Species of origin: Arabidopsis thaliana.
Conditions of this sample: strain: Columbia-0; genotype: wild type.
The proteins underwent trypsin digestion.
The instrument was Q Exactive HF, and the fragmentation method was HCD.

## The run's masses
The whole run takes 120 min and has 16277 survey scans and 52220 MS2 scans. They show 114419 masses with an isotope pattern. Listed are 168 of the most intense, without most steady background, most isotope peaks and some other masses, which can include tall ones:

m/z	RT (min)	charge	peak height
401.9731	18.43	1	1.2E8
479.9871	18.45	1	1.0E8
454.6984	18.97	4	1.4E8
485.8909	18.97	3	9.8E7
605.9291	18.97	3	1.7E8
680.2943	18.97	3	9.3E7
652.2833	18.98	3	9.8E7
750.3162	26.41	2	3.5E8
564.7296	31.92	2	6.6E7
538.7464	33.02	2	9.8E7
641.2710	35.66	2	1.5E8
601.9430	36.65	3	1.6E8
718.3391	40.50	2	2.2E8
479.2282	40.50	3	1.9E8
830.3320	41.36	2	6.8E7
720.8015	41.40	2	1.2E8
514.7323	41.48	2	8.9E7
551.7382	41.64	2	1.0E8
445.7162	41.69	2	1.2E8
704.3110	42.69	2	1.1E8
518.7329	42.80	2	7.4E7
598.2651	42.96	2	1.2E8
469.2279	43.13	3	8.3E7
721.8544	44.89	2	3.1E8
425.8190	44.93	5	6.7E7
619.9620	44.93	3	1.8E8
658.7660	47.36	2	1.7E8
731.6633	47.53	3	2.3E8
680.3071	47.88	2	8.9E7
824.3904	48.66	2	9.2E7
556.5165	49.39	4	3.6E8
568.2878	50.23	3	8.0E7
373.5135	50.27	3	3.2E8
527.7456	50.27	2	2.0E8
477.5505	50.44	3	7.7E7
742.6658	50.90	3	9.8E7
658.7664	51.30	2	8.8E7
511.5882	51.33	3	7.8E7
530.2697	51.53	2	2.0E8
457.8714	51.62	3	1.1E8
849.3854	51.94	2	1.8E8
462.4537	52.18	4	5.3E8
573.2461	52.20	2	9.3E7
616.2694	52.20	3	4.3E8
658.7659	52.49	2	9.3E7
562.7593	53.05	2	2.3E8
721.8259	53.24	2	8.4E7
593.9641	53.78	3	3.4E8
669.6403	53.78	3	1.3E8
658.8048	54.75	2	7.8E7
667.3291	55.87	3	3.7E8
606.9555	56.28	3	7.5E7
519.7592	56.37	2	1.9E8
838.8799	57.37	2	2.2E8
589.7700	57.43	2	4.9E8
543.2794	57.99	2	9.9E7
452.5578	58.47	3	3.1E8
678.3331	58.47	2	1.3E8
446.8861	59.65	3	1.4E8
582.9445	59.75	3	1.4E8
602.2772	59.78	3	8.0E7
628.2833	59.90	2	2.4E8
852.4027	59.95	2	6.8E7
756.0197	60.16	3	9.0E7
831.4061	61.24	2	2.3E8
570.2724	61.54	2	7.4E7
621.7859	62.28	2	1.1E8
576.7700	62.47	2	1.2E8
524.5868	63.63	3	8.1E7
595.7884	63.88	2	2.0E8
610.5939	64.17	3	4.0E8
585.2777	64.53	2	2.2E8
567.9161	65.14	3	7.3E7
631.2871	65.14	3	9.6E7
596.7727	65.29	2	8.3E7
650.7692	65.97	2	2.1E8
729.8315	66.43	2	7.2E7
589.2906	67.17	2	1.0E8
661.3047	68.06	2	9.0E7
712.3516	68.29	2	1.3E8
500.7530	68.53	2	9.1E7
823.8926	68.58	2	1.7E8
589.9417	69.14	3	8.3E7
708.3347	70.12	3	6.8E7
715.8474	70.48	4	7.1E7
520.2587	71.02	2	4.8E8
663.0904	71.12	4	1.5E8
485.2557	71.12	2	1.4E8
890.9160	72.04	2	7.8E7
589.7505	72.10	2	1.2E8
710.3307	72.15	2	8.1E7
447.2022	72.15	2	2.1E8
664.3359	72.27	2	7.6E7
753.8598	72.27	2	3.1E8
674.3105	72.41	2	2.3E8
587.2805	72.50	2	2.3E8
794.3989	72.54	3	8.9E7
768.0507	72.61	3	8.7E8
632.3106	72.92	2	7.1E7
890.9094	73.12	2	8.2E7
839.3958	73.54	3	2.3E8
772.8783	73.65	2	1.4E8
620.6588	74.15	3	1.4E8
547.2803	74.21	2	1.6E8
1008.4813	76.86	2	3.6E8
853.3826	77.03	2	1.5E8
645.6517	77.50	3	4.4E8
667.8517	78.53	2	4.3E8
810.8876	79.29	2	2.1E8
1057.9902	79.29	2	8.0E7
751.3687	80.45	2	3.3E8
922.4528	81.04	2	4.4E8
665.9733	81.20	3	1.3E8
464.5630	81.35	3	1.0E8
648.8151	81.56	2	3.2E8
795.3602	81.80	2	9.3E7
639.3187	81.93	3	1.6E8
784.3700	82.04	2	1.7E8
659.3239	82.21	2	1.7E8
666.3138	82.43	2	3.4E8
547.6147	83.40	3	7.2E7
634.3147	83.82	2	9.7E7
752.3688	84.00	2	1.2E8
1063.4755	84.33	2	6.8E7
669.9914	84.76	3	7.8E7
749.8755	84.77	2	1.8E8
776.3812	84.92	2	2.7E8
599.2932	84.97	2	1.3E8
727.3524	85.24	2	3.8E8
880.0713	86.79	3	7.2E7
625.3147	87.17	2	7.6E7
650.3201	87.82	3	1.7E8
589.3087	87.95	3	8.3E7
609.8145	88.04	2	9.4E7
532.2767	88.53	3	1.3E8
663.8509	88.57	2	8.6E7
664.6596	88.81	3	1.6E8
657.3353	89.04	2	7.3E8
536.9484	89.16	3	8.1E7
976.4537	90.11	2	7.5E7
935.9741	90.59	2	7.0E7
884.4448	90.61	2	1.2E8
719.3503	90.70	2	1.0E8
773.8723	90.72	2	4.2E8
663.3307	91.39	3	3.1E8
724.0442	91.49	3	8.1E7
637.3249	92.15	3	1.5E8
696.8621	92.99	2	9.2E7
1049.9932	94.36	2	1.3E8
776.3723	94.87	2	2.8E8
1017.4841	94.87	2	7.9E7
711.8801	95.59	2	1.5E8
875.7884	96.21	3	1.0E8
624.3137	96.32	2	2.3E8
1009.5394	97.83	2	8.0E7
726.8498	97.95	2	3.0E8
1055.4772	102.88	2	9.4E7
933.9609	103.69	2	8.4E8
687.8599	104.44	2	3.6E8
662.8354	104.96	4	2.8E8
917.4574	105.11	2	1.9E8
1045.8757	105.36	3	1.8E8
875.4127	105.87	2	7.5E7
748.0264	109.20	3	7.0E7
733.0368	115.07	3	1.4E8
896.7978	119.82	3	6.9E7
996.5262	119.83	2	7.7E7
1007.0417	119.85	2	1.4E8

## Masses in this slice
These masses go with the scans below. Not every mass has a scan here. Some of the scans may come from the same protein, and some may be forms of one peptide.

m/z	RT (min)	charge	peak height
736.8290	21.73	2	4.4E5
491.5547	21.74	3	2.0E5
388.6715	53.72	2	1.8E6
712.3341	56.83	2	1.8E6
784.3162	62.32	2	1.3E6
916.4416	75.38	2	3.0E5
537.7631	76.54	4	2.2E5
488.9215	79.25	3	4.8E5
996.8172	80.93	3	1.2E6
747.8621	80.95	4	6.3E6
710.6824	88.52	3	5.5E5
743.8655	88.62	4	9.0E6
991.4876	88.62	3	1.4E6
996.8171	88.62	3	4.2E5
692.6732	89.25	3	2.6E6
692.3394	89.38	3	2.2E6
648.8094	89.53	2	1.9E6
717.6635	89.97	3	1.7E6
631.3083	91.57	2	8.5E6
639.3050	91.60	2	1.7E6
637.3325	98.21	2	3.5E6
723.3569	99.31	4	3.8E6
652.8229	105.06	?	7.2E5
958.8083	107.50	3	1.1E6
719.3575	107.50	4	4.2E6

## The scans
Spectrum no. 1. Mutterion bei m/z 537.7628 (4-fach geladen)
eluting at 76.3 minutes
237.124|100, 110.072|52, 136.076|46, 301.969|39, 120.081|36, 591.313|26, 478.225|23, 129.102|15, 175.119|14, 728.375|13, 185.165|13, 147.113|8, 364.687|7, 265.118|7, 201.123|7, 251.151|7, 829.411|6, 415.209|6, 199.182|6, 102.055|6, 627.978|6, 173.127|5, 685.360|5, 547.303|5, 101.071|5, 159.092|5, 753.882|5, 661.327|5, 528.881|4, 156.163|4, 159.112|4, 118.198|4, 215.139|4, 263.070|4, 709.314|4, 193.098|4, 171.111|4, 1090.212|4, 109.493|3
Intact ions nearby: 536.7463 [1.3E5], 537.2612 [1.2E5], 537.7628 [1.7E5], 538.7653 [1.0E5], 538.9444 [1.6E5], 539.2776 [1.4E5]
Best candidate: TYDM(+15.99)LHANELLTHLSSER picked at isotope +2
Estimated probability: 0.90
Lower-ranked matches: n/a
From: Probable methyltransferase PMT4 (At1g13860, Q8GYW9) (or a close relative)
Assignments:
- y1, 175.119
- y4, 478.225
- y5, 591.313
- y6, 728.375
- y6²⁺, 364.687
- y7, 829.411
- y7²⁺, 415.209
- y12²⁺, 685.360
- y13²⁺, 753.882
- y16³⁺, 627.978
- b2, 265.118
- a2, 237.124
- internal LS-CO, 173.127
- internal LS, 201.123
- internal LT, 215.139
- internal LH, 251.151
- internal DM(+15.99), 263.070
- E immonium, 102.055
- H immonium, 110.072
- Y immonium, 136.076

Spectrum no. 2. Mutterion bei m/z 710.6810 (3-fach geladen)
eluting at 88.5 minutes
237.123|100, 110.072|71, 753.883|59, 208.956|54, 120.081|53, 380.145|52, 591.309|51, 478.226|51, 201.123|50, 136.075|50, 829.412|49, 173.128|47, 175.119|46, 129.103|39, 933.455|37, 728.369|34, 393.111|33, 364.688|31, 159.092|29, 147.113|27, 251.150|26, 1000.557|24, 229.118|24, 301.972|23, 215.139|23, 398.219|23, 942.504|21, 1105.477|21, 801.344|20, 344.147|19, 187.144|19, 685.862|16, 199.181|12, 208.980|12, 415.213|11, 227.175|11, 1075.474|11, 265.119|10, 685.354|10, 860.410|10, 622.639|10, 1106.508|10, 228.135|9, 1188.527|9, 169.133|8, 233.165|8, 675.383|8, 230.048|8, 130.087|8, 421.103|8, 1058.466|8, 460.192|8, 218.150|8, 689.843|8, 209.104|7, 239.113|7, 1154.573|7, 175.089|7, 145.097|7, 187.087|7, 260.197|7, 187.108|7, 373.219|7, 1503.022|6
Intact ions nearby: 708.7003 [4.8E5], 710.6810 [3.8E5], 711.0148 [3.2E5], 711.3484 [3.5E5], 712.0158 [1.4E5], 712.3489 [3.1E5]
Best candidate: TYDMLHANELLTHLSSER
Estimated probability: 0.99
Lower-ranked matches: n/a
From: Probable methyltransferase PMT4 (At1g13860, Q8GYW9) (or a close relative)
Assignments:
- y1, 175.119
- y4, 478.226
- y5, 591.309
- y6, 728.369
- y6²⁺, 364.688
- y7, 829.412
- y7²⁺, 415.213
- y8, 942.504
- y12²⁺, 685.354
- y13²⁺, 753.883
- y16²⁺, 933.455
- b2, 265.119
- b3, 380.145
- b10, 1188.527
- a2, 237.123
- internal LS-CO, 173.128
- internal LT-CO, 187.144
- internal LL-CO, 199.181
- internal LS, 201.123
- internal HA, 209.104
- internal LT, 215.139
- internal LL, 227.175
- internal TH, 239.113
- internal LH, 251.150
- H immonium, 110.072
- Y immonium, 136.075
- y12²⁺ M+1, 685.862

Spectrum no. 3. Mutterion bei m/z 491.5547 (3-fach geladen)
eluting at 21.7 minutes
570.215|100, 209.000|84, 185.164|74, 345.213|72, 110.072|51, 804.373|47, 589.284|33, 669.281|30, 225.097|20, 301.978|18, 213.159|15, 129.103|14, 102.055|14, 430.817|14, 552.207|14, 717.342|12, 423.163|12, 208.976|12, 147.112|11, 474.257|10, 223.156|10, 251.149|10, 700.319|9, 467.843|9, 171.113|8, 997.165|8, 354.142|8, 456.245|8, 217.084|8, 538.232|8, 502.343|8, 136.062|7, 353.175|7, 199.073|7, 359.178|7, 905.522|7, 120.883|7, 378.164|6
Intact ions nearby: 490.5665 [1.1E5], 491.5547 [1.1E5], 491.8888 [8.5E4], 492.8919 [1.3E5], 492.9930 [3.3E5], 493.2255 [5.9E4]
Best candidate: HSESEVSQDEPTK
Estimated probability: 0.99
Lower-ranked matches: n/a
From: Protein KINKY POLLEN (KIP, Q6IMT0)
Assignments:
- y1, 147.112
- y3, 345.213
- y4, 474.257
- y5, 589.284
- y6, 717.342
- y6²⁺, 359.178
- y7, 804.373
- b2, 225.097
- b3, 354.142
- b5, 570.215
- b6, 669.281
- y1-H2O, 129.103
- y4-H2O, 456.245
- y6-NH3, 700.319
- b4-H2O, 423.163
- b5-H2O, 552.207
- E immonium, 102.055
- H immonium, 110.072

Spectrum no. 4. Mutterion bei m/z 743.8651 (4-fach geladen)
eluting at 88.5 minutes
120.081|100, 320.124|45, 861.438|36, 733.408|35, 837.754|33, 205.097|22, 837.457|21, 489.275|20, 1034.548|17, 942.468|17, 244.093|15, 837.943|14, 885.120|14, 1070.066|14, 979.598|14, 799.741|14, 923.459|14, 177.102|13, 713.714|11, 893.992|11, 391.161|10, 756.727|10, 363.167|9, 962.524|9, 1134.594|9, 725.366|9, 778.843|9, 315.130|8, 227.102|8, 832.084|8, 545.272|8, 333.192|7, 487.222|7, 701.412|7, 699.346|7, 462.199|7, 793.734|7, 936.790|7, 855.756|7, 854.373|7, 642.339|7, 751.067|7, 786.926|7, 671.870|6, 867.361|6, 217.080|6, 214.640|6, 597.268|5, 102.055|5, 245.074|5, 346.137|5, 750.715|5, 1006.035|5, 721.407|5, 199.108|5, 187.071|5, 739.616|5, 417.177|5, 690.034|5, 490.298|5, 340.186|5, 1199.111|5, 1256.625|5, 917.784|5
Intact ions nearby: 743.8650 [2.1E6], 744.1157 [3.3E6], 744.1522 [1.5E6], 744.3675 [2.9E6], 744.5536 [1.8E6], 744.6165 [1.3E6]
Best candidate: FGDAANEEAGSHLTMVSTEEILLERPR
Estimated probability: 0.99
Lower-ranked matches: n/a
From: Eukaryotic translation initiation factor 3 subunit G (AT9943_LOCUS10712, A0A7G2EKT1)
Assignments:
- y3²⁺, 214.640
- y11²⁺, 671.870
- y12²⁺, 721.407
- y13²⁺, 786.926
- y14²⁺, 837.457
- y15²⁺, 893.992
- y16²⁺, 962.524
- y17²⁺, 1006.035
- y18²⁺, 1034.548
- y18³⁺, 690.034
- y19²⁺, 1070.066
- y19³⁺, 713.714
- y20²⁺, 1134.594
- y20³⁺, 756.727
- y21²⁺, 1199.111
- y21³⁺, 799.741
- y22³⁺, 837.754
- y23³⁺, 861.438
- y24³⁺, 885.120
- y25³⁺, 923.459
- y26³⁺, 942.468
- b2, 205.097
- b3, 320.124
- b4, 391.161
- b5, 462.199
- a2, 177.102
- a4, 363.167
- prec-NH3⁴⁺, 739.616
- internal DA, 187.071
- internal NE, 244.093
- internal ANE, 315.130
- E immonium, 102.055
- F immonium, 120.081

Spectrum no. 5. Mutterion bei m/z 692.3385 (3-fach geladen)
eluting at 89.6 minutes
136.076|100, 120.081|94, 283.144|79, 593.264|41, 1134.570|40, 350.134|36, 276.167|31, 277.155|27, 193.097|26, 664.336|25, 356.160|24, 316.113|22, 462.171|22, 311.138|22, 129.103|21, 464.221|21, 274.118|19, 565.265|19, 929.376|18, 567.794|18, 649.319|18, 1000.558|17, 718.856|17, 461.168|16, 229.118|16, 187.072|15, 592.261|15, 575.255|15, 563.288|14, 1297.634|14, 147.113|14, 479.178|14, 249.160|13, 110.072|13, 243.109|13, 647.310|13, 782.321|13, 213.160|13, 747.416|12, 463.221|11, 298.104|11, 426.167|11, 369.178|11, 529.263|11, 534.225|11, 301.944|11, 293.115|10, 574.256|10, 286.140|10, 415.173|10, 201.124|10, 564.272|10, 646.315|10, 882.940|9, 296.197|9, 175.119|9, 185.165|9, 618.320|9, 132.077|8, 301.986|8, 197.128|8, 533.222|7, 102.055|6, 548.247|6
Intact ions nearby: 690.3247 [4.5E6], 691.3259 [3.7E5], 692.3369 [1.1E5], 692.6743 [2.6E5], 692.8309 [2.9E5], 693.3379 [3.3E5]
Best candidate: FYDGPVVYPFGHGLSYTR
Estimated probability: 0.90
Lower-ranked matches: n/a
From: Probable beta-D-xylosidase 2 (BXL2, Q94KD8)
Assignments:
- y1, 175.119
- y2, 276.167
- y10, 1134.570
- y10²⁺, 567.794
- y11, 1297.634
- y11²⁺, 649.319
- y16²⁺, 882.940
- b2, 311.138
- b3, 426.167
- a2, 283.144
- internal PVV, 296.197
- internal DGPV, 369.178
- H immonium, 110.072
- F immonium, 120.081
- Y immonium, 136.076

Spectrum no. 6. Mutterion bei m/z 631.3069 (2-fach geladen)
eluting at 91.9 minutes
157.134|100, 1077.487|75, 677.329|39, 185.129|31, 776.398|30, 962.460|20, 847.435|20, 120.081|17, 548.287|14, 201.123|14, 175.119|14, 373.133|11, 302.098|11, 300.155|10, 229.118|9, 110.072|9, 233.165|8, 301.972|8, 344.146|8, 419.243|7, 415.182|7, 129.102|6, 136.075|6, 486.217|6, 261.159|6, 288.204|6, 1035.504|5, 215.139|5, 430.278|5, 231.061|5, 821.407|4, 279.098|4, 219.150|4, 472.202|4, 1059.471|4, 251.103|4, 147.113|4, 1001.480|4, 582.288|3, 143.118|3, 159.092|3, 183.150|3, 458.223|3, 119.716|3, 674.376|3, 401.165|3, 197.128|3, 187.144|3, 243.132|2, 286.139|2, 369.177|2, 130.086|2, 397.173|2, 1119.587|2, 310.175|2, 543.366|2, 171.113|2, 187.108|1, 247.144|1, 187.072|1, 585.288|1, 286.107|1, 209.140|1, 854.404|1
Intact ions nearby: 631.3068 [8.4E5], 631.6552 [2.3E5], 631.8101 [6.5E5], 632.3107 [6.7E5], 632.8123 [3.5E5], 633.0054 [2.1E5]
Best candidate: AIDDAVEEMLR
Estimated probability: 0.99
Lower-ranked matches: n/a
From: Protein KINKY POLLEN (KIP, Q6IMT0)
Assignments:
- y1, 175.119
- y2, 288.204
- y3, 419.243
- y4, 548.287
- y5, 677.329
- y6, 776.398
- y7, 847.435
- y8, 962.460
- y9, 1077.487
- b2, 185.129
- b3, 300.155
- b4, 415.182
- b5, 486.217
- b6, 585.288
- y9-H2O, 1059.471
- b4-H2O, 397.173
- a2, 157.134
- a5, 458.223
- internal AV-CO, 143.118
- internal AV, 171.113
- internal DA, 187.072
- internal ID-CO, 201.123
- internal ID, 229.118
- internal DD, 231.061
- internal DAV, 286.139
- internal DDA, 302.098
- internal IDD, 344.146
- internal DDAV, 401.165

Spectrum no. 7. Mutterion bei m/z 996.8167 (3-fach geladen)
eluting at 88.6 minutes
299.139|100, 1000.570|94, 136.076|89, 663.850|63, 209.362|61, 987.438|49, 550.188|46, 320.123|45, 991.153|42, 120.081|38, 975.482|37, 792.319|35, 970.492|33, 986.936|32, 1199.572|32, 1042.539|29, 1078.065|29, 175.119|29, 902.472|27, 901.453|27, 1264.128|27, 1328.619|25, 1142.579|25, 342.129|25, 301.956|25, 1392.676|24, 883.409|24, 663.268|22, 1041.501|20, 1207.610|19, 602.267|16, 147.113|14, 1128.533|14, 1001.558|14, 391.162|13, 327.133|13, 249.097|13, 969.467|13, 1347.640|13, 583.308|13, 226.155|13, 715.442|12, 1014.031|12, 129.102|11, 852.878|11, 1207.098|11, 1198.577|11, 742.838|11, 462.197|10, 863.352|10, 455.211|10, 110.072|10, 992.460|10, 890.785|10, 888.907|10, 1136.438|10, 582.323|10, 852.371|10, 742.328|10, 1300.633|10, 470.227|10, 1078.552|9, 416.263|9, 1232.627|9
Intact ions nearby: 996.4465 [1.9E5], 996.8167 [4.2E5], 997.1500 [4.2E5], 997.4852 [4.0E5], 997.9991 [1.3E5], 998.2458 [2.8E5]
Against scan 4, the neutral mass is about 16.00 Da heavier. Shared peaks include scan 4's b3, b4 and b5. Shifted by that mass, divided by the ion's charge: that scan's y17²⁺ to 1014.031, y18²⁺ to 1042.539, y19²⁺ to 1078.065, y20²⁺ to 1142.579, y21²⁺ to 1207.098.
Best candidate: FGDAANEEAGSHLTM(+15.99)VSTEEILLERPR
Estimated probability: 0.90
Lower-ranked matches: n/a
From: Eukaryotic translation initiation factor 3 subunit G (AT9943_LOCUS10712, A0A7G2EKT1)
Assignments:
- y1, 175.119
- y17²⁺, 1014.031
- y18²⁺, 1042.539
- y19²⁺, 1078.065
- y20²⁺, 1142.579
- y21²⁺, 1207.098
- y22²⁺, 1264.128
- y25²⁺, 1392.676
- b3, 320.123
- b4, 391.162
- b5, 462.197
- y21-NH3²⁺, 1198.577
- prec-CH4SO³⁺, 975.482
- H immonium, 110.072
- F immonium, 120.081
- y21²⁺ M+1, 1207.610

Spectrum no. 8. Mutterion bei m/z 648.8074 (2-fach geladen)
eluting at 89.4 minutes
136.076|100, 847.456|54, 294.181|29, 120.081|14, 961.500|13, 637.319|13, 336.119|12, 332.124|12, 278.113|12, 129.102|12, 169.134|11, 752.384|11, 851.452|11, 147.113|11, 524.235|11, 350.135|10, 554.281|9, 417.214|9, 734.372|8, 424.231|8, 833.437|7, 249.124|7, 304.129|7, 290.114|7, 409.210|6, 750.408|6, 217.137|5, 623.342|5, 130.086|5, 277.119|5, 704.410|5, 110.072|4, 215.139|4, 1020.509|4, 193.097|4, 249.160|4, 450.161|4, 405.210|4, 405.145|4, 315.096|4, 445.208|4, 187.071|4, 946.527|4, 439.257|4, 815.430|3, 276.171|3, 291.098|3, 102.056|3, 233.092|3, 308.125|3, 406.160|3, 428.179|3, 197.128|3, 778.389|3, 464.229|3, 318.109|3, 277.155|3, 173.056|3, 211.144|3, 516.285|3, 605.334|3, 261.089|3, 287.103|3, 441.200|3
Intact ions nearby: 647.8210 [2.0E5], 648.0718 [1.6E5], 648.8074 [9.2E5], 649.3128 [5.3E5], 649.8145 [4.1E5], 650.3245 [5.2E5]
Best candidate: DGYNPLLDDFK
Estimated probability: 0.99
Lower-ranked matches: n/a
From: Protein arginine methyltransferase NDUFAF7 (F13M7.11, Q9MAT8)
Assignments:
- y1, 147.113
- y2, 294.181
- y3, 409.210
- y4, 524.235
- y5, 637.319
- y6, 750.408
- y7, 847.456
- y7²⁺, 424.231
- y8, 961.500
- b2, 173.056
- b3, 336.119
- b4, 450.161
- y1-H2O, 129.102
- y1-NH3, 130.086
- y2-H2O, 276.171
- y2-NH3, 277.155
- b3-H2O, 318.109
- a3, 308.125
- internal PL, 211.144
- internal YN, 278.113
- internal PLLD, 439.257
- internal PLLDD, 554.281
- F immonium, 120.081
- Y immonium, 136.076

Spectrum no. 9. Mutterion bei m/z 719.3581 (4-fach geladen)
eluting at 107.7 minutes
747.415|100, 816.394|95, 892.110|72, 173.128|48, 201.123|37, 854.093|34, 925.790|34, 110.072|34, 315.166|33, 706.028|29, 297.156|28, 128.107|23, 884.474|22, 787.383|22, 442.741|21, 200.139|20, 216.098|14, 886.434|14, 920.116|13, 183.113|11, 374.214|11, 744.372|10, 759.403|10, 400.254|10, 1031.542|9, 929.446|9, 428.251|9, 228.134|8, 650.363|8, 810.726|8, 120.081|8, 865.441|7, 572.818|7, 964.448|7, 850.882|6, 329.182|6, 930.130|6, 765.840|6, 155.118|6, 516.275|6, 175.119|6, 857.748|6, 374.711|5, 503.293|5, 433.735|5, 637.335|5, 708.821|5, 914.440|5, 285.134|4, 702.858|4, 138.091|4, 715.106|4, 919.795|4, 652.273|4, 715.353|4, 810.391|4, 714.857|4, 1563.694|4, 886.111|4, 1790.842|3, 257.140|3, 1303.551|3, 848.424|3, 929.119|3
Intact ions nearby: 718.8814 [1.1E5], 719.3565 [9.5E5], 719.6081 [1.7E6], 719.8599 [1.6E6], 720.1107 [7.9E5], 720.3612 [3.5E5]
Best candidate: VTNLSEDTREPDLMELFHPFGAVTR
Estimated probability: 0.99
Lower-ranked matches: n/a
From: Eukaryotic translation initiation factor 3 subunit G (AT9943_LOCUS10712, A0A7G2EKT1)
Assignments:
- y1, 175.119
- y5, 503.293
- y6, 650.363
- y7, 747.415
- y7²⁺, 374.214
- y8, 884.474
- y8²⁺, 442.741
- y9, 1031.542
- y9²⁺, 516.275
- y10²⁺, 572.818
- y11²⁺, 637.335
- y12²⁺, 702.858
- y13²⁺, 759.403
- y15²⁺, 865.441
- y18³⁺, 706.028
- y19³⁺, 744.372
- y20³⁺, 787.383
- y21³⁺, 816.394
- y22³⁺, 854.093
- y23³⁺, 892.110
- y24³⁺, 925.790
- b2, 201.123
- b3, 315.166
- b4, 428.251
- b21³⁺, 810.391
- y8-H2O²⁺, 433.735
- b2-H2O, 183.113
- b3-H2O, 297.156
- a2, 173.128
- a4, 400.254
- prec-H2O⁴⁺, 714.857
- prec-NH3⁴⁺, 715.106
- internal NL-CO, 200.139
- internal TN, 216.098
- internal NL, 228.134
- internal FH-CO, 257.140
- internal FH, 285.134
- internal TNL, 329.182
- H immonium, 110.072
- F immonium, 120.081
- prec-NH3⁴⁺ M+1, 715.353
- b21³⁺ M+1, 810.726

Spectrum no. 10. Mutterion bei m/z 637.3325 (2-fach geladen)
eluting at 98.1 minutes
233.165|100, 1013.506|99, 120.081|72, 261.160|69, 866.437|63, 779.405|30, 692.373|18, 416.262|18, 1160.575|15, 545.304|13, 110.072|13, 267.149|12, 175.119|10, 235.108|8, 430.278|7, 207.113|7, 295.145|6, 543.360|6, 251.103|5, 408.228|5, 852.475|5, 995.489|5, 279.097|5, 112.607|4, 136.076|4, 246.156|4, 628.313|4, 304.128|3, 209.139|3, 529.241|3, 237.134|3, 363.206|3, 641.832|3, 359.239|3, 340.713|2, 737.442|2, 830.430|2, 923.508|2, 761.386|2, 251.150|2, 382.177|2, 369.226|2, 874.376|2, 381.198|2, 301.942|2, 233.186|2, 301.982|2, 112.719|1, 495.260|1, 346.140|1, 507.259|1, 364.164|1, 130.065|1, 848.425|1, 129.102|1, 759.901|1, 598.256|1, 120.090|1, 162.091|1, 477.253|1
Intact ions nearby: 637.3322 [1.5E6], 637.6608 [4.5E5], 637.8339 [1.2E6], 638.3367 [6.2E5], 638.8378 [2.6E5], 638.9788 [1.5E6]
Best candidate: IFFSSFEGLAR
Estimated probability: 0.99
Lower-ranked matches: n/a
From: Protein KINKY POLLEN (KIP, Q6IMT0)
Assignments:
- y1, 175.119
- y2, 246.156
- y3, 359.239
- y4, 416.262
- y5, 545.304
- y6, 692.373
- y7, 779.405
- y8, 866.437
- y9, 1013.506
- y9²⁺, 507.259
- y10, 1160.575
- b2, 261.160
- b3, 408.228
- b4, 495.260
- y7-H2O²⁺, 381.198
- y8-H2O, 848.425
- y9-H2O, 995.489
- b4-H2O, 477.253
- a2, 233.165
- internal FS-CO, 207.113
- internal FS, 235.108
- internal FF-CO, 267.149
- internal FF, 295.145
- internal FFS-H2O, 364.164
- internal FFS, 382.177
- F immonium, 120.081
Probably co-isolated: DYIHVMDLADGHIAALR [z=3] - b2 279.097, y4 430.278, b4 529.241, y5 543.360, b5 628.313, y7 737.442, b7 874.376, y9 923.508

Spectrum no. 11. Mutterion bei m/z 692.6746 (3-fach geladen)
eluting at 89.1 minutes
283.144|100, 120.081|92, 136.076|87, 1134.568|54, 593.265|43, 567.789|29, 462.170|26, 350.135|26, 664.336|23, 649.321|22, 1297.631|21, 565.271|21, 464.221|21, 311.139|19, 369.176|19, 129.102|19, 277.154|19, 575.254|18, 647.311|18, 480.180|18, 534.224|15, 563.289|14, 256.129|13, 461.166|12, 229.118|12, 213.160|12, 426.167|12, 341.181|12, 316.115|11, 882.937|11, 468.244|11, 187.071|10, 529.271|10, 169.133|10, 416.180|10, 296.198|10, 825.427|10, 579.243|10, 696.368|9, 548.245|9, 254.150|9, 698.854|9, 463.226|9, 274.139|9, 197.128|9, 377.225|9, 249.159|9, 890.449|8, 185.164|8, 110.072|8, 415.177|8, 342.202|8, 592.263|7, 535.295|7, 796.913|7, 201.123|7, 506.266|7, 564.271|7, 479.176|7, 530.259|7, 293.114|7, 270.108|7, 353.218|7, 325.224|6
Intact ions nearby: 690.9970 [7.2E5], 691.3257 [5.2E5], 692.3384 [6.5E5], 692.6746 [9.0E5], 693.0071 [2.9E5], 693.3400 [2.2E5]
Best candidate: FYDGPVVYPFGHGLSYTR picked at isotope +1
Estimated probability: 0.90
Lower-ranked matches: n/a
From: Probable beta-D-xylosidase 2 (BXL2, Q94KD8)
Assignments:
- y6, 696.368
- y8, 890.449
- y10, 1134.568
- y10²⁺, 567.789
- y11, 1297.631
- y11²⁺, 649.321
- y12²⁺, 698.854
- y14²⁺, 796.913
- y15²⁺, 825.427
- y16²⁺, 882.937
- b2, 311.139
- b3, 426.167
- a2, 283.144
- internal PV-CO, 169.133
- internal PV, 197.128
- internal LS, 201.123
- internal GPV, 254.150
- internal DGP, 270.108
- internal PVV, 296.198
- internal GPVV, 353.218
- internal DGPV, 369.176
- H immonium, 110.072
- F immonium, 120.081
- Y immonium, 136.076

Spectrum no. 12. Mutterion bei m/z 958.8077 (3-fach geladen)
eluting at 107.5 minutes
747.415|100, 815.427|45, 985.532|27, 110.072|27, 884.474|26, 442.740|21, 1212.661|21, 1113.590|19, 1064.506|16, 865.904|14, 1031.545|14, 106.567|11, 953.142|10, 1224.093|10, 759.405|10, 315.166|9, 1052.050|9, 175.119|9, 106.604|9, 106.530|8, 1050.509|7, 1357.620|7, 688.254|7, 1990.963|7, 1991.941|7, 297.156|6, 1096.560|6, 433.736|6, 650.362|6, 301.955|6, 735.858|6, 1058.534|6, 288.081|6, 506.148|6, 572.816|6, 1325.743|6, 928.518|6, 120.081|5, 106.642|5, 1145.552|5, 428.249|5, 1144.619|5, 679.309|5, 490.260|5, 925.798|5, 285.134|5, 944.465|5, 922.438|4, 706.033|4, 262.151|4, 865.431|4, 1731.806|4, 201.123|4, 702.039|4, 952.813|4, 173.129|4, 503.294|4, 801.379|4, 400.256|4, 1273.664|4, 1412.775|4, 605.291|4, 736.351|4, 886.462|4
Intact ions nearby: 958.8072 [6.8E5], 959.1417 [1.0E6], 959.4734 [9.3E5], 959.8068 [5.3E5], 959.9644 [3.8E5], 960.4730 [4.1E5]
The same neutral mass as scan 9, at another charge and at about the same time. The peaks in common include that scan's y6, y7, y8, y8²⁺, y9, y10²⁺, y13²⁺ and y15²⁺.
Best candidate: VTNLSEDTREPDLMELFHPFGAVTR
Estimated probability: 0.99
Lower-ranked matches: n/a
From: Eukaryotic translation initiation factor 3 subunit G (AT9943_LOCUS10712, A0A7G2EKT1)
Assignments:
- y1, 175.119
- y5, 503.294
- y6, 650.362
- y7, 747.415
- y8, 884.474
- y8²⁺, 442.740
- y9, 1031.545
- y10, 1144.619
- y10²⁺, 572.816
- y11, 1273.664
- y13²⁺, 759.405
- y15²⁺, 865.431
- y18²⁺, 1058.534
- y21²⁺, 1224.093
- b2, 201.123
- b3, 315.166
- b4, 428.249
- b10, 1145.552
- b12, 1357.620
- b12²⁺, 679.309
- b13²⁺, 735.858
- b14²⁺, 801.379
- b15²⁺, 865.904
- b16²⁺, 922.438
- b17, 1990.963
- b18²⁺, 1064.506
- y8-H2O²⁺, 433.736
- b3-H2O, 297.156
- a2, 173.129
- a4, 400.256
- prec-H2O³⁺, 952.813
- prec-NH3³⁺, 953.142
- internal FH, 285.134
- H immonium, 110.072
- F immonium, 120.081

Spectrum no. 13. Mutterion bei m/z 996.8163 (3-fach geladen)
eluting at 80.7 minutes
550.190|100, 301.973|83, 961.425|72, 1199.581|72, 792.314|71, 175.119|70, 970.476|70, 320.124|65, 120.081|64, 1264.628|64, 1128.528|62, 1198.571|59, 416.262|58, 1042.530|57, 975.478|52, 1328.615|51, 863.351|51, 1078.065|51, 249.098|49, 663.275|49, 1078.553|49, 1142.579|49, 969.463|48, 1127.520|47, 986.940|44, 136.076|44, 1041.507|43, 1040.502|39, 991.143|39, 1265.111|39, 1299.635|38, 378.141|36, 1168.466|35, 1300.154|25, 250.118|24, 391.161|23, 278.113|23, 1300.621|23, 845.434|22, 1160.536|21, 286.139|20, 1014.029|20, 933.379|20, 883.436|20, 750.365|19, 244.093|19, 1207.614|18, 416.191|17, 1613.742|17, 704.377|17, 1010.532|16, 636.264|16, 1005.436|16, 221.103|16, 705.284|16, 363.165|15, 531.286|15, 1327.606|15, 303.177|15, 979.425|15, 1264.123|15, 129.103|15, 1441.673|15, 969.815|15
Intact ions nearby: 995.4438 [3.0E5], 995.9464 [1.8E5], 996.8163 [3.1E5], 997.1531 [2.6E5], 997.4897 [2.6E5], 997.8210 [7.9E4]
The same precursor as scan 7, but 8 min earlier. Recurring here: that scan's b3, b4, y1, y17²⁺, y18²⁺, y19²⁺, y20²⁺ and y22²⁺.
Best candidate: FGDAANEEAGSHLTM(+15.99)VSTEEILLERPR
Estimated probability: 0.90
Lower-ranked matches: n/a
From: Eukaryotic translation initiation factor 3 subunit G (AT9943_LOCUS10712, A0A7G2EKT1)
Assignments:
- y1, 175.119
- y14²⁺, 845.434
- y17²⁺, 1014.029
- y18²⁺, 1042.530
- y19²⁺, 1078.065
- y20²⁺, 1142.579
- y22²⁺, 1264.123
- y23²⁺, 1299.635
- b3, 320.124
- b4, 391.161
- b7, 705.284
- y21-NH3²⁺, 1198.571
- b12-H2O, 1168.466
- a4, 363.165
- prec-CH4SO³⁺, 975.478
- prec-NH3³⁺, 991.143
- internal GDA, 244.093
- F immonium, 120.081

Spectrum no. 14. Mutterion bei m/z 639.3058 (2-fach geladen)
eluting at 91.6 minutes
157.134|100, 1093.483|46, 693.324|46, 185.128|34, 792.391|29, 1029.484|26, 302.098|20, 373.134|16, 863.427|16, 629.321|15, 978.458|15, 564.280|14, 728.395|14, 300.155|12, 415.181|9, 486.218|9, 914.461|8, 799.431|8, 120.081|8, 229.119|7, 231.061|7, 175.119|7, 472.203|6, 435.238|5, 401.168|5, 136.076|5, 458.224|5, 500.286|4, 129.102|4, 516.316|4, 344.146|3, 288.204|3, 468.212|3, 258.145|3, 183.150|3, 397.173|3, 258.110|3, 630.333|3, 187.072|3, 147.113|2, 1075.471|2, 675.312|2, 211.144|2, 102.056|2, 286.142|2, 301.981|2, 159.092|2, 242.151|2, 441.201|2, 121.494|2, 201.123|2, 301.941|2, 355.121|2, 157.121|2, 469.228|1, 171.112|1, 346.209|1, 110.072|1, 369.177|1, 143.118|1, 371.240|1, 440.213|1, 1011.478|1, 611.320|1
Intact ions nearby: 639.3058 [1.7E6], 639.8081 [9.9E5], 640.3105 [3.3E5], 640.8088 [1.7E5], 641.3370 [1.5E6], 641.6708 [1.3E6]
Compared with scan 6, this peptide measures about 16.00 Da heavier. The peaks in common include scan 6's b2, b3, b4, b5, y1 and y2. Moved by the same mass: scan 6's y3 to 435.238, y4 to 564.280, y5 to 693.324, y6 to 792.391, y7 to 863.427.
Best candidate: AIDDAVEEM(+15.99)LR
Estimated probability: 0.99
Lower-ranked matches: n/a
From: Protein KINKY POLLEN (KIP, Q6IMT0)
Assignments:
- y1, 175.119
- y2, 288.204
- y3, 435.238
- y4, 564.280
- y5, 693.324
- y6, 792.391
- y7, 863.427
- y8, 978.458
- y9, 1093.483
- b2, 185.128
- b3, 300.155
- b4, 415.181
- b5, 486.218
- y3-CH4SO, 371.240
- y4-CH4SO, 500.286
- y5-CH4SO, 629.321
- y5-H2O, 675.312
- y6-CH4SO, 728.395
- y7-CH4SO, 799.431
- y8-CH4SO, 914.461
- y9-CH4SO, 1029.484
- y9-H2O, 1075.471
- b4-H2O, 397.173
- b5-H2O, 468.212
- a2, 157.134
- a5, 458.224
- internal AV-CO, 143.118
- internal AV, 171.112
- internal DA, 187.072
- internal ID-CO, 201.123
- internal ID, 229.119
- internal DD, 231.061
- internal DAV, 286.142
- internal DDA, 302.098
- internal IDD, 344.146
- internal DDAV, 401.168
- E immonium, 102.056

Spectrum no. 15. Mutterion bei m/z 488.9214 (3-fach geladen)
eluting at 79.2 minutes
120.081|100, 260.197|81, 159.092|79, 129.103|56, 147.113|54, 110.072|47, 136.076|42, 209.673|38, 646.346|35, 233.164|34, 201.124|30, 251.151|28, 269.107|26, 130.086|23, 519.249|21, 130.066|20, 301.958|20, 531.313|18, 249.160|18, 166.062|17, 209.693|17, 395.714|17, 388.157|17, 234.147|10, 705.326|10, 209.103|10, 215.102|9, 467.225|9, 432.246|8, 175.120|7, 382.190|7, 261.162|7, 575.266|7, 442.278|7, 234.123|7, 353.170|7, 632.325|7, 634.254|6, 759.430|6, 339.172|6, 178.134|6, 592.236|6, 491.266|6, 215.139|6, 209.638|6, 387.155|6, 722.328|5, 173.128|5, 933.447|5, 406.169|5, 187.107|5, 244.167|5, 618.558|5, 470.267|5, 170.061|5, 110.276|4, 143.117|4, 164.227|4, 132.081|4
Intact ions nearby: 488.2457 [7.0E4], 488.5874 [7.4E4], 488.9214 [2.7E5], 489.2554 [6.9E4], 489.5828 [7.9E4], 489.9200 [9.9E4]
Best candidate: LHMHWIDVGDLK picked at isotope +1
Estimated probability: 0.99
Lower-ranked matches: n/a
From: P-loop containing nucleoside triphosphate hydrolases superfamily protein (At3g19740, F4JCC9)
Assignments:
- y1, 147.113
- y2, 260.197
- y4, 432.246
- y5, 531.313
- y6, 646.346
- y7, 759.430
- b2, 251.151
- b3, 382.190
- b4, 519.249
- b5, 705.326
- b5²⁺, 353.170
- b7, 933.447
- b7²⁺, 467.225
- y1-H2O, 129.103
- y1-NH3, 130.086
- internal DV-CO, 187.107
- internal DV, 215.102
- internal HM, 269.107
- internal HMH, 406.169
- H immonium, 110.072
- W immonium, 159.092

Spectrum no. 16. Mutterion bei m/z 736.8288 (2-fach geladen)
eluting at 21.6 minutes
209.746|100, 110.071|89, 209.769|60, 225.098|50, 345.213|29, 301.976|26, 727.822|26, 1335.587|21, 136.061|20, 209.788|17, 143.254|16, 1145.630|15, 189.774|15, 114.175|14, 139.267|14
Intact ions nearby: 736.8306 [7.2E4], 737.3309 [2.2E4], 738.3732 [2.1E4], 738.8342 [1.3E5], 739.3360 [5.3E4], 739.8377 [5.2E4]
Best candidate: HSESEVSQDEPTK
Estimated probability: 0.90
Lower-ranked matches: n/a
From: Protein KINKY POLLEN (KIP, Q6IMT0)
Assignments:
- y3, 345.213
- y12, 1335.587
- b2, 225.098
- prec-H2O²⁺, 727.822
- H immonium, 110.071

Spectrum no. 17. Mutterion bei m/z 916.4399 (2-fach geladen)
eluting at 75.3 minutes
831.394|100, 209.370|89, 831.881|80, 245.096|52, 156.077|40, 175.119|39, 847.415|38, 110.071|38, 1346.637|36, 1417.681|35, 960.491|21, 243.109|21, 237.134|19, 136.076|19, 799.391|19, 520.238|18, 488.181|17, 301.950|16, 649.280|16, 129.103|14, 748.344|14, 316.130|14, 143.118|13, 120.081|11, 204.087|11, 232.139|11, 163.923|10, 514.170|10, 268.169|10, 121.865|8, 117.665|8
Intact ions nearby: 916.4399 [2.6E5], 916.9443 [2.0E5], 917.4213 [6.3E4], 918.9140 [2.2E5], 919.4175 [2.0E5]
Best candidate: GLPM(+15.99)AGDDVIVVESEER
Estimated probability: 0.99
Lower-ranked matches: n/a
From: Translation initiation factor IF-2, mitochondrial (At4g11160, Q67ZW2)
Assignments:
- y1, 175.119
- y4, 520.238
- y5, 649.280
- y6, 748.344
- y7, 847.415
- y8, 960.491
- y12, 1346.637
- y13, 1417.681
- y15²⁺, 831.394
- b3, 268.169
- y15-CH4SO²⁺, 799.391
- a2, 143.118
- internal PM(+15.99), 245.096
- internal PM(+15.99)A, 316.130
- internal PM(+15.99)AGD, 488.181

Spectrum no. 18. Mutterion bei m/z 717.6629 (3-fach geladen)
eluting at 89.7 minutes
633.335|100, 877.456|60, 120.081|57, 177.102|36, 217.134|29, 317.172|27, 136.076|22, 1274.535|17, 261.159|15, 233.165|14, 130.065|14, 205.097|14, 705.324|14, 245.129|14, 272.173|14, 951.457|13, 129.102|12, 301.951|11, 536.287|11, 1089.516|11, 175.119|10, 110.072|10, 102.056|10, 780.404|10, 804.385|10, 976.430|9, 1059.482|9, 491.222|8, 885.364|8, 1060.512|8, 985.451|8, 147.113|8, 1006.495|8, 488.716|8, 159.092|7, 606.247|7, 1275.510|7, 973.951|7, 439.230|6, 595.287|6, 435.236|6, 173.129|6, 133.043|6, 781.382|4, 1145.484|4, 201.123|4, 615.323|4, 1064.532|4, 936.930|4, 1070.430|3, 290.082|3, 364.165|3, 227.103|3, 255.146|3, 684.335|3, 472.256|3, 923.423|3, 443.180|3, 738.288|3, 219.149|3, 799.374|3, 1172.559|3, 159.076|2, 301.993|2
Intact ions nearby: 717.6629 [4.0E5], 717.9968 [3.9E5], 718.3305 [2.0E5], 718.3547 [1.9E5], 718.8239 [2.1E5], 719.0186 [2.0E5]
Best candidate: GFTGALHDWC(+57.02)EPFPTYPR
Estimated probability: 0.99
Lower-ranked matches: n/a
From: Probable methyltransferase PMT4 (At1g13860, Q8GYW9)
Assignments:
- y1, 175.119
- y2, 272.173
- y3, 435.236
- y4, 536.287
- y5, 633.335
- y5²⁺, 317.172
- y6, 780.404
- y7, 877.456
- y7²⁺, 439.230
- y8, 1006.495
- y15²⁺, 923.423
- y16²⁺, 973.951
- b2, 205.097
- b8, 799.374
- b9, 985.451
- b10, 1145.484
- b11, 1274.535
- y2-NH3, 255.146
- y5-H2O, 615.323
- a2, 177.102
- internal TG, 159.076
- internal PF-CO, 217.134
- internal EP, 227.103
- internal PF, 245.129
- internal C(+57.02)E, 290.082
- E immonium, 102.056
- H immonium, 110.072
- F immonium, 120.081
- C(cam) immonium, 133.043
- Y immonium, 136.076
- W immonium, 159.092

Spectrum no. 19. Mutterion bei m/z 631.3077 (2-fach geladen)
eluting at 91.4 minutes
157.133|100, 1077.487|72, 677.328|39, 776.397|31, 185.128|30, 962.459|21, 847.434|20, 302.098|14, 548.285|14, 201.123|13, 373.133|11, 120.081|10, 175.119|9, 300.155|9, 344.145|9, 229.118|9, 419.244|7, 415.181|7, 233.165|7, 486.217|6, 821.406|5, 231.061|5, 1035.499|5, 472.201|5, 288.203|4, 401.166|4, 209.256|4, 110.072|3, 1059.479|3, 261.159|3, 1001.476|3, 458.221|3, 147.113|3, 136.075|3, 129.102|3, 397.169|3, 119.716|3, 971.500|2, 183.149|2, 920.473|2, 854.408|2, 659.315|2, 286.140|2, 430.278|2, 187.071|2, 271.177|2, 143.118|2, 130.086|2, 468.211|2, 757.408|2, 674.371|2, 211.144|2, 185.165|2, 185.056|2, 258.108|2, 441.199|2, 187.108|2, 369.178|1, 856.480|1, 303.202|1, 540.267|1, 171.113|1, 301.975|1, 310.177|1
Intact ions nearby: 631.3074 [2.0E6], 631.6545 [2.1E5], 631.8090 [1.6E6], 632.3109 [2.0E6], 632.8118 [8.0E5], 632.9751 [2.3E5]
The same precursor as scan 6. Shared peaks include scan 6's y2, y3, y4, y5, y6, y7, y8 and y9.
Best candidate: AIDDAVEEMLR
Estimated probability: 0.99
Lower-ranked matches: n/a
From: Protein KINKY POLLEN (KIP, Q6IMT0)
Assignments:
- y1, 175.119
- y2, 288.203
- y3, 419.244
- y4, 548.285
- y5, 677.328
- y6, 776.397
- y7, 847.434
- y8, 962.459
- y9, 1077.487
- b2, 185.128
- b3, 300.155
- b4, 415.181
- b5, 486.217
- y2-NH3, 271.177
- y5-H2O, 659.315
- y9-H2O, 1059.479
- b4-H2O, 397.169
- b5-H2O, 468.211
- a2, 157.133
- a5, 458.221
- internal AV-CO, 143.118
- internal AV, 171.113
- internal DA, 187.071
- internal ID-CO, 201.123
- internal ID, 229.118
- internal DD, 231.061
- internal DAV, 286.140
- internal DDA, 302.098
- internal IDD, 344.145
- internal DDAV, 401.166

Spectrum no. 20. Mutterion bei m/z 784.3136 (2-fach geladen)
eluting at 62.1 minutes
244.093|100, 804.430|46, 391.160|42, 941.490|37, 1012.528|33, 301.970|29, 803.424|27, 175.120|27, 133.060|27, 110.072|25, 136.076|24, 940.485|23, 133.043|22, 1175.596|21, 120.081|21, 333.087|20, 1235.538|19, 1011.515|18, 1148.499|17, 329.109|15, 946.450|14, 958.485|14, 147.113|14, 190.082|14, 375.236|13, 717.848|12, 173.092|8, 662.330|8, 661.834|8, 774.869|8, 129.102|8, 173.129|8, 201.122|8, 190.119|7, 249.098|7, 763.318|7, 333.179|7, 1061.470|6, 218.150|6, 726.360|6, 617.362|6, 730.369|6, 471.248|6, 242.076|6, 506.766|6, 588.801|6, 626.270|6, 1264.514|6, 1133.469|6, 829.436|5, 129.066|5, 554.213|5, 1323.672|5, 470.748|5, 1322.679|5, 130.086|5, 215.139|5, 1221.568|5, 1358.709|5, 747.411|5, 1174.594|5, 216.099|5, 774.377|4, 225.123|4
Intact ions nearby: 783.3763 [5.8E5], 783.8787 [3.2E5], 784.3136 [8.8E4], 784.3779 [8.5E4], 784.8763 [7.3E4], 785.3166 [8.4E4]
Best candidate: DGC(+57.02)SSDYSSYLDAK
Estimated probability: 0.99
Lower-ranked matches: n/a
From: Protein arginine methyltransferase NDUFAF7 (F13M7.11, Q9MAT8)
Assignments:
- y1, 147.113
- y2, 218.150
- y3, 333.179
- y8, 946.450
- y9, 1061.470
- y10, 1148.499
- y11, 1235.538
- b3, 333.087
- y1-H2O, 129.102
- y1-NH3, 130.086
- y2-NH3, 201.122
- C(cam) immonium, 133.043
- Y immonium, 136.076
Probably co-isolated: DQFYAHGEIESIR [z=2] - y1 175.120, b2 244.093, y3 375.236, b3 391.160, y5 617.362, y7 803.424, y8 940.485, y9 1011.515

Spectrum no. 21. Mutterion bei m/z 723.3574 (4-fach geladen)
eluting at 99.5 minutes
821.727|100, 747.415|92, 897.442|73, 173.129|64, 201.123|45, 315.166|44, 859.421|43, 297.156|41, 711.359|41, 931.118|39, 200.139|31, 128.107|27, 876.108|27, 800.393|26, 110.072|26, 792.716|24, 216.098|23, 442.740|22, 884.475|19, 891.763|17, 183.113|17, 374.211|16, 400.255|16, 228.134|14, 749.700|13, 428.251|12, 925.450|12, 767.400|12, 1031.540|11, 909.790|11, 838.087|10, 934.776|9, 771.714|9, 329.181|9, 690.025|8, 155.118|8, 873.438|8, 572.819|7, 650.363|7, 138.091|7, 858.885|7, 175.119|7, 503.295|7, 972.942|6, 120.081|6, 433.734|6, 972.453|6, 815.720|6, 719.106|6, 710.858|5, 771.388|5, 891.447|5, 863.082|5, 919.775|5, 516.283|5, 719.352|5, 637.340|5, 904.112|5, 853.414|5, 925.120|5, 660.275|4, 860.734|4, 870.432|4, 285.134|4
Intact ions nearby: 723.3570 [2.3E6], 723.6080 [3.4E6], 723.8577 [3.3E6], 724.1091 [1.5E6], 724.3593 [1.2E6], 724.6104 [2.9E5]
Relative to scan 9, the neutral mass is about 16.00 Da heavier. Recurring here: that scan's y6, y7, y7²⁺, y8, y8²⁺, y9, y10²⁺ and y11²⁺. Moved by the same mass, divided by the ion's charge: scan 9's b21³⁺ to 815.720, y12²⁺ to 710.858, y13²⁺ to 767.400, y15²⁺ to 873.438, y18³⁺ to 711.359.
Best candidate: VTNLSEDTREPDLM(+15.99)ELFHPFGAVTR
Estimated probability: 0.99
Lower-ranked matches: n/a
From: Eukaryotic translation initiation factor 3 subunit G (AT9943_LOCUS10712, A0A7G2EKT1)
Assignments:
- y1, 175.119
- y5, 503.295
- y6, 650.363
- y7, 747.415
- y7²⁺, 374.211
- y8, 884.475
- y8²⁺, 442.740
- y9, 1031.540
- y10²⁺, 572.819
- y11²⁺, 637.340
- y12²⁺, 710.858
- y13²⁺, 767.400
- y15²⁺, 873.438
- y18³⁺, 711.359
- y19³⁺, 749.700
- y20³⁺, 792.716
- y21³⁺, 821.727
- y22³⁺, 859.421
- y23³⁺, 897.442
- y24³⁺, 931.118
- b2, 201.123
- b3, 315.166
- b4, 428.251
- b21³⁺, 815.720
- y8-H2O²⁺, 433.734
- b2-H2O, 183.113
- b3-H2O, 297.156
- a2, 173.129
- a4, 400.255
- prec-NH3⁴⁺, 719.106
- internal NL-CO, 200.139
- internal TN, 216.098
- internal NL, 228.134
- internal FH, 285.134
- internal TNL, 329.181
- H immonium, 110.072
- F immonium, 120.081
- prec-NH3⁴⁺ M+1, 719.352

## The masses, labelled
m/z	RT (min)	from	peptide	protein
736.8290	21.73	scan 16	HSESEVSQDEPTK	KIP
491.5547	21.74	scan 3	HSESEVSQDEPTK	KIP
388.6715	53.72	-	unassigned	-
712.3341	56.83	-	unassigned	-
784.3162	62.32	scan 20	DGC(+57.02)SSDYSSYLDAK	F13M7.11
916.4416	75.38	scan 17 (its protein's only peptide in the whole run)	GLPM(+15.99)AGDDVIVVESEER	Translation initiation factor IF-2, mitochondrial (Q67ZW2) (rests on one peptide)
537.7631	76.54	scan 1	TYDM(+15.99)LHANELLTHLSSER picked at isotope +2	At1g13860 (or a close relative)
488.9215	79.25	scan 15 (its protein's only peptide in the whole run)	LHMHWIDVGDLK picked at isotope +1	P-loop containing nucleoside triphosphate hydrolases superfamily protein (F4JCC9) (rests on one peptide)
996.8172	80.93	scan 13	FGDAANEEAGSHLTM(+15.99)VSTEEILLERPR	Eukaryotic translation initiation factor 3 subunit G (A0A7G2EKT1)
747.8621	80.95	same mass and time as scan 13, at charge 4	FGDAANEEAGSHLTM(+15.99)VSTEEILLERPR	Eukaryotic translation initiation factor 3 subunit G (A0A7G2EKT1)
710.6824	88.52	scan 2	TYDMLHANELLTHLSSER	At1g13860 (or a close relative)
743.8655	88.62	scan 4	FGDAANEEAGSHLTMVSTEEILLERPR	Eukaryotic translation initiation factor 3 subunit G (A0A7G2EKT1)
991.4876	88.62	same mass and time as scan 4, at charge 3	FGDAANEEAGSHLTMVSTEEILLERPR	Eukaryotic translation initiation factor 3 subunit G (A0A7G2EKT1)
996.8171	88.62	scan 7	FGDAANEEAGSHLTM(+15.99)VSTEEILLERPR	Eukaryotic translation initiation factor 3 subunit G (A0A7G2EKT1)
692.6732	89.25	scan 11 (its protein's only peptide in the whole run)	FYDGPVVYPFGHGLSYTR picked at isotope +1	BXL2 (rests on one peptide)
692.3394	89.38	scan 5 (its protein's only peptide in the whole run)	FYDGPVVYPFGHGLSYTR	BXL2 (rests on one peptide)
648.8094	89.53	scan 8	DGYNPLLDDFK	F13M7.11
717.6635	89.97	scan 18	GFTGALHDWC(+57.02)EPFPTYPR	At1g13860
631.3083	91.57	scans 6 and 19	AIDDAVEEMLR	KIP
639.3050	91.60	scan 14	AIDDAVEEM(+15.99)LR	KIP
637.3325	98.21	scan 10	IFFSSFEGLAR	KIP
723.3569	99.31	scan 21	VTNLSEDTREPDLM(+15.99)ELFHPFGAVTR	Eukaryotic translation initiation factor 3 subunit G (A0A7G2EKT1)
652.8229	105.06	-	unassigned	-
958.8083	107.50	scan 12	VTNLSEDTREPDLMELFHPFGAVTR	Eukaryotic translation initiation factor 3 subunit G (A0A7G2EKT1)
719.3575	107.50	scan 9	VTNLSEDTREPDLMELFHPFGAVTR	Eukaryotic translation initiation factor 3 subunit G (A0A7G2EKT1)

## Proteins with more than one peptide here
- Scans 1, 2 and 18: 2 peptides of Probable methyltransferase PMT4 (At1g13860, Q8GYW9). These scans cover residues 502-537 of its 603 residues. 1 of the peptides could also come from a close relative.
- Scans 3, 6, 10, 14, 16 and 19: 3 peptides of Protein KINKY POLLEN (KIP, Q6IMT0). These scans cover residues 922-932, 1331-1341 and 1734-1746 of its 2587 residues.
- Scans 4, 7, 9, 12, 13 and 21: 2 peptides of Eukaryotic translation initiation factor 3 subunit G (AT9943_LOCUS10712, A0A7G2EKT1). These scans cover residues 329-355 and 462-486 of its 539 residues.
- Scans 8 and 20: 2 peptides of Protein arginine methyltransferase NDUFAF7 (F13M7.11, Q9MAT8). These scans cover residues 378-391 and 455-465 of its 479 residues.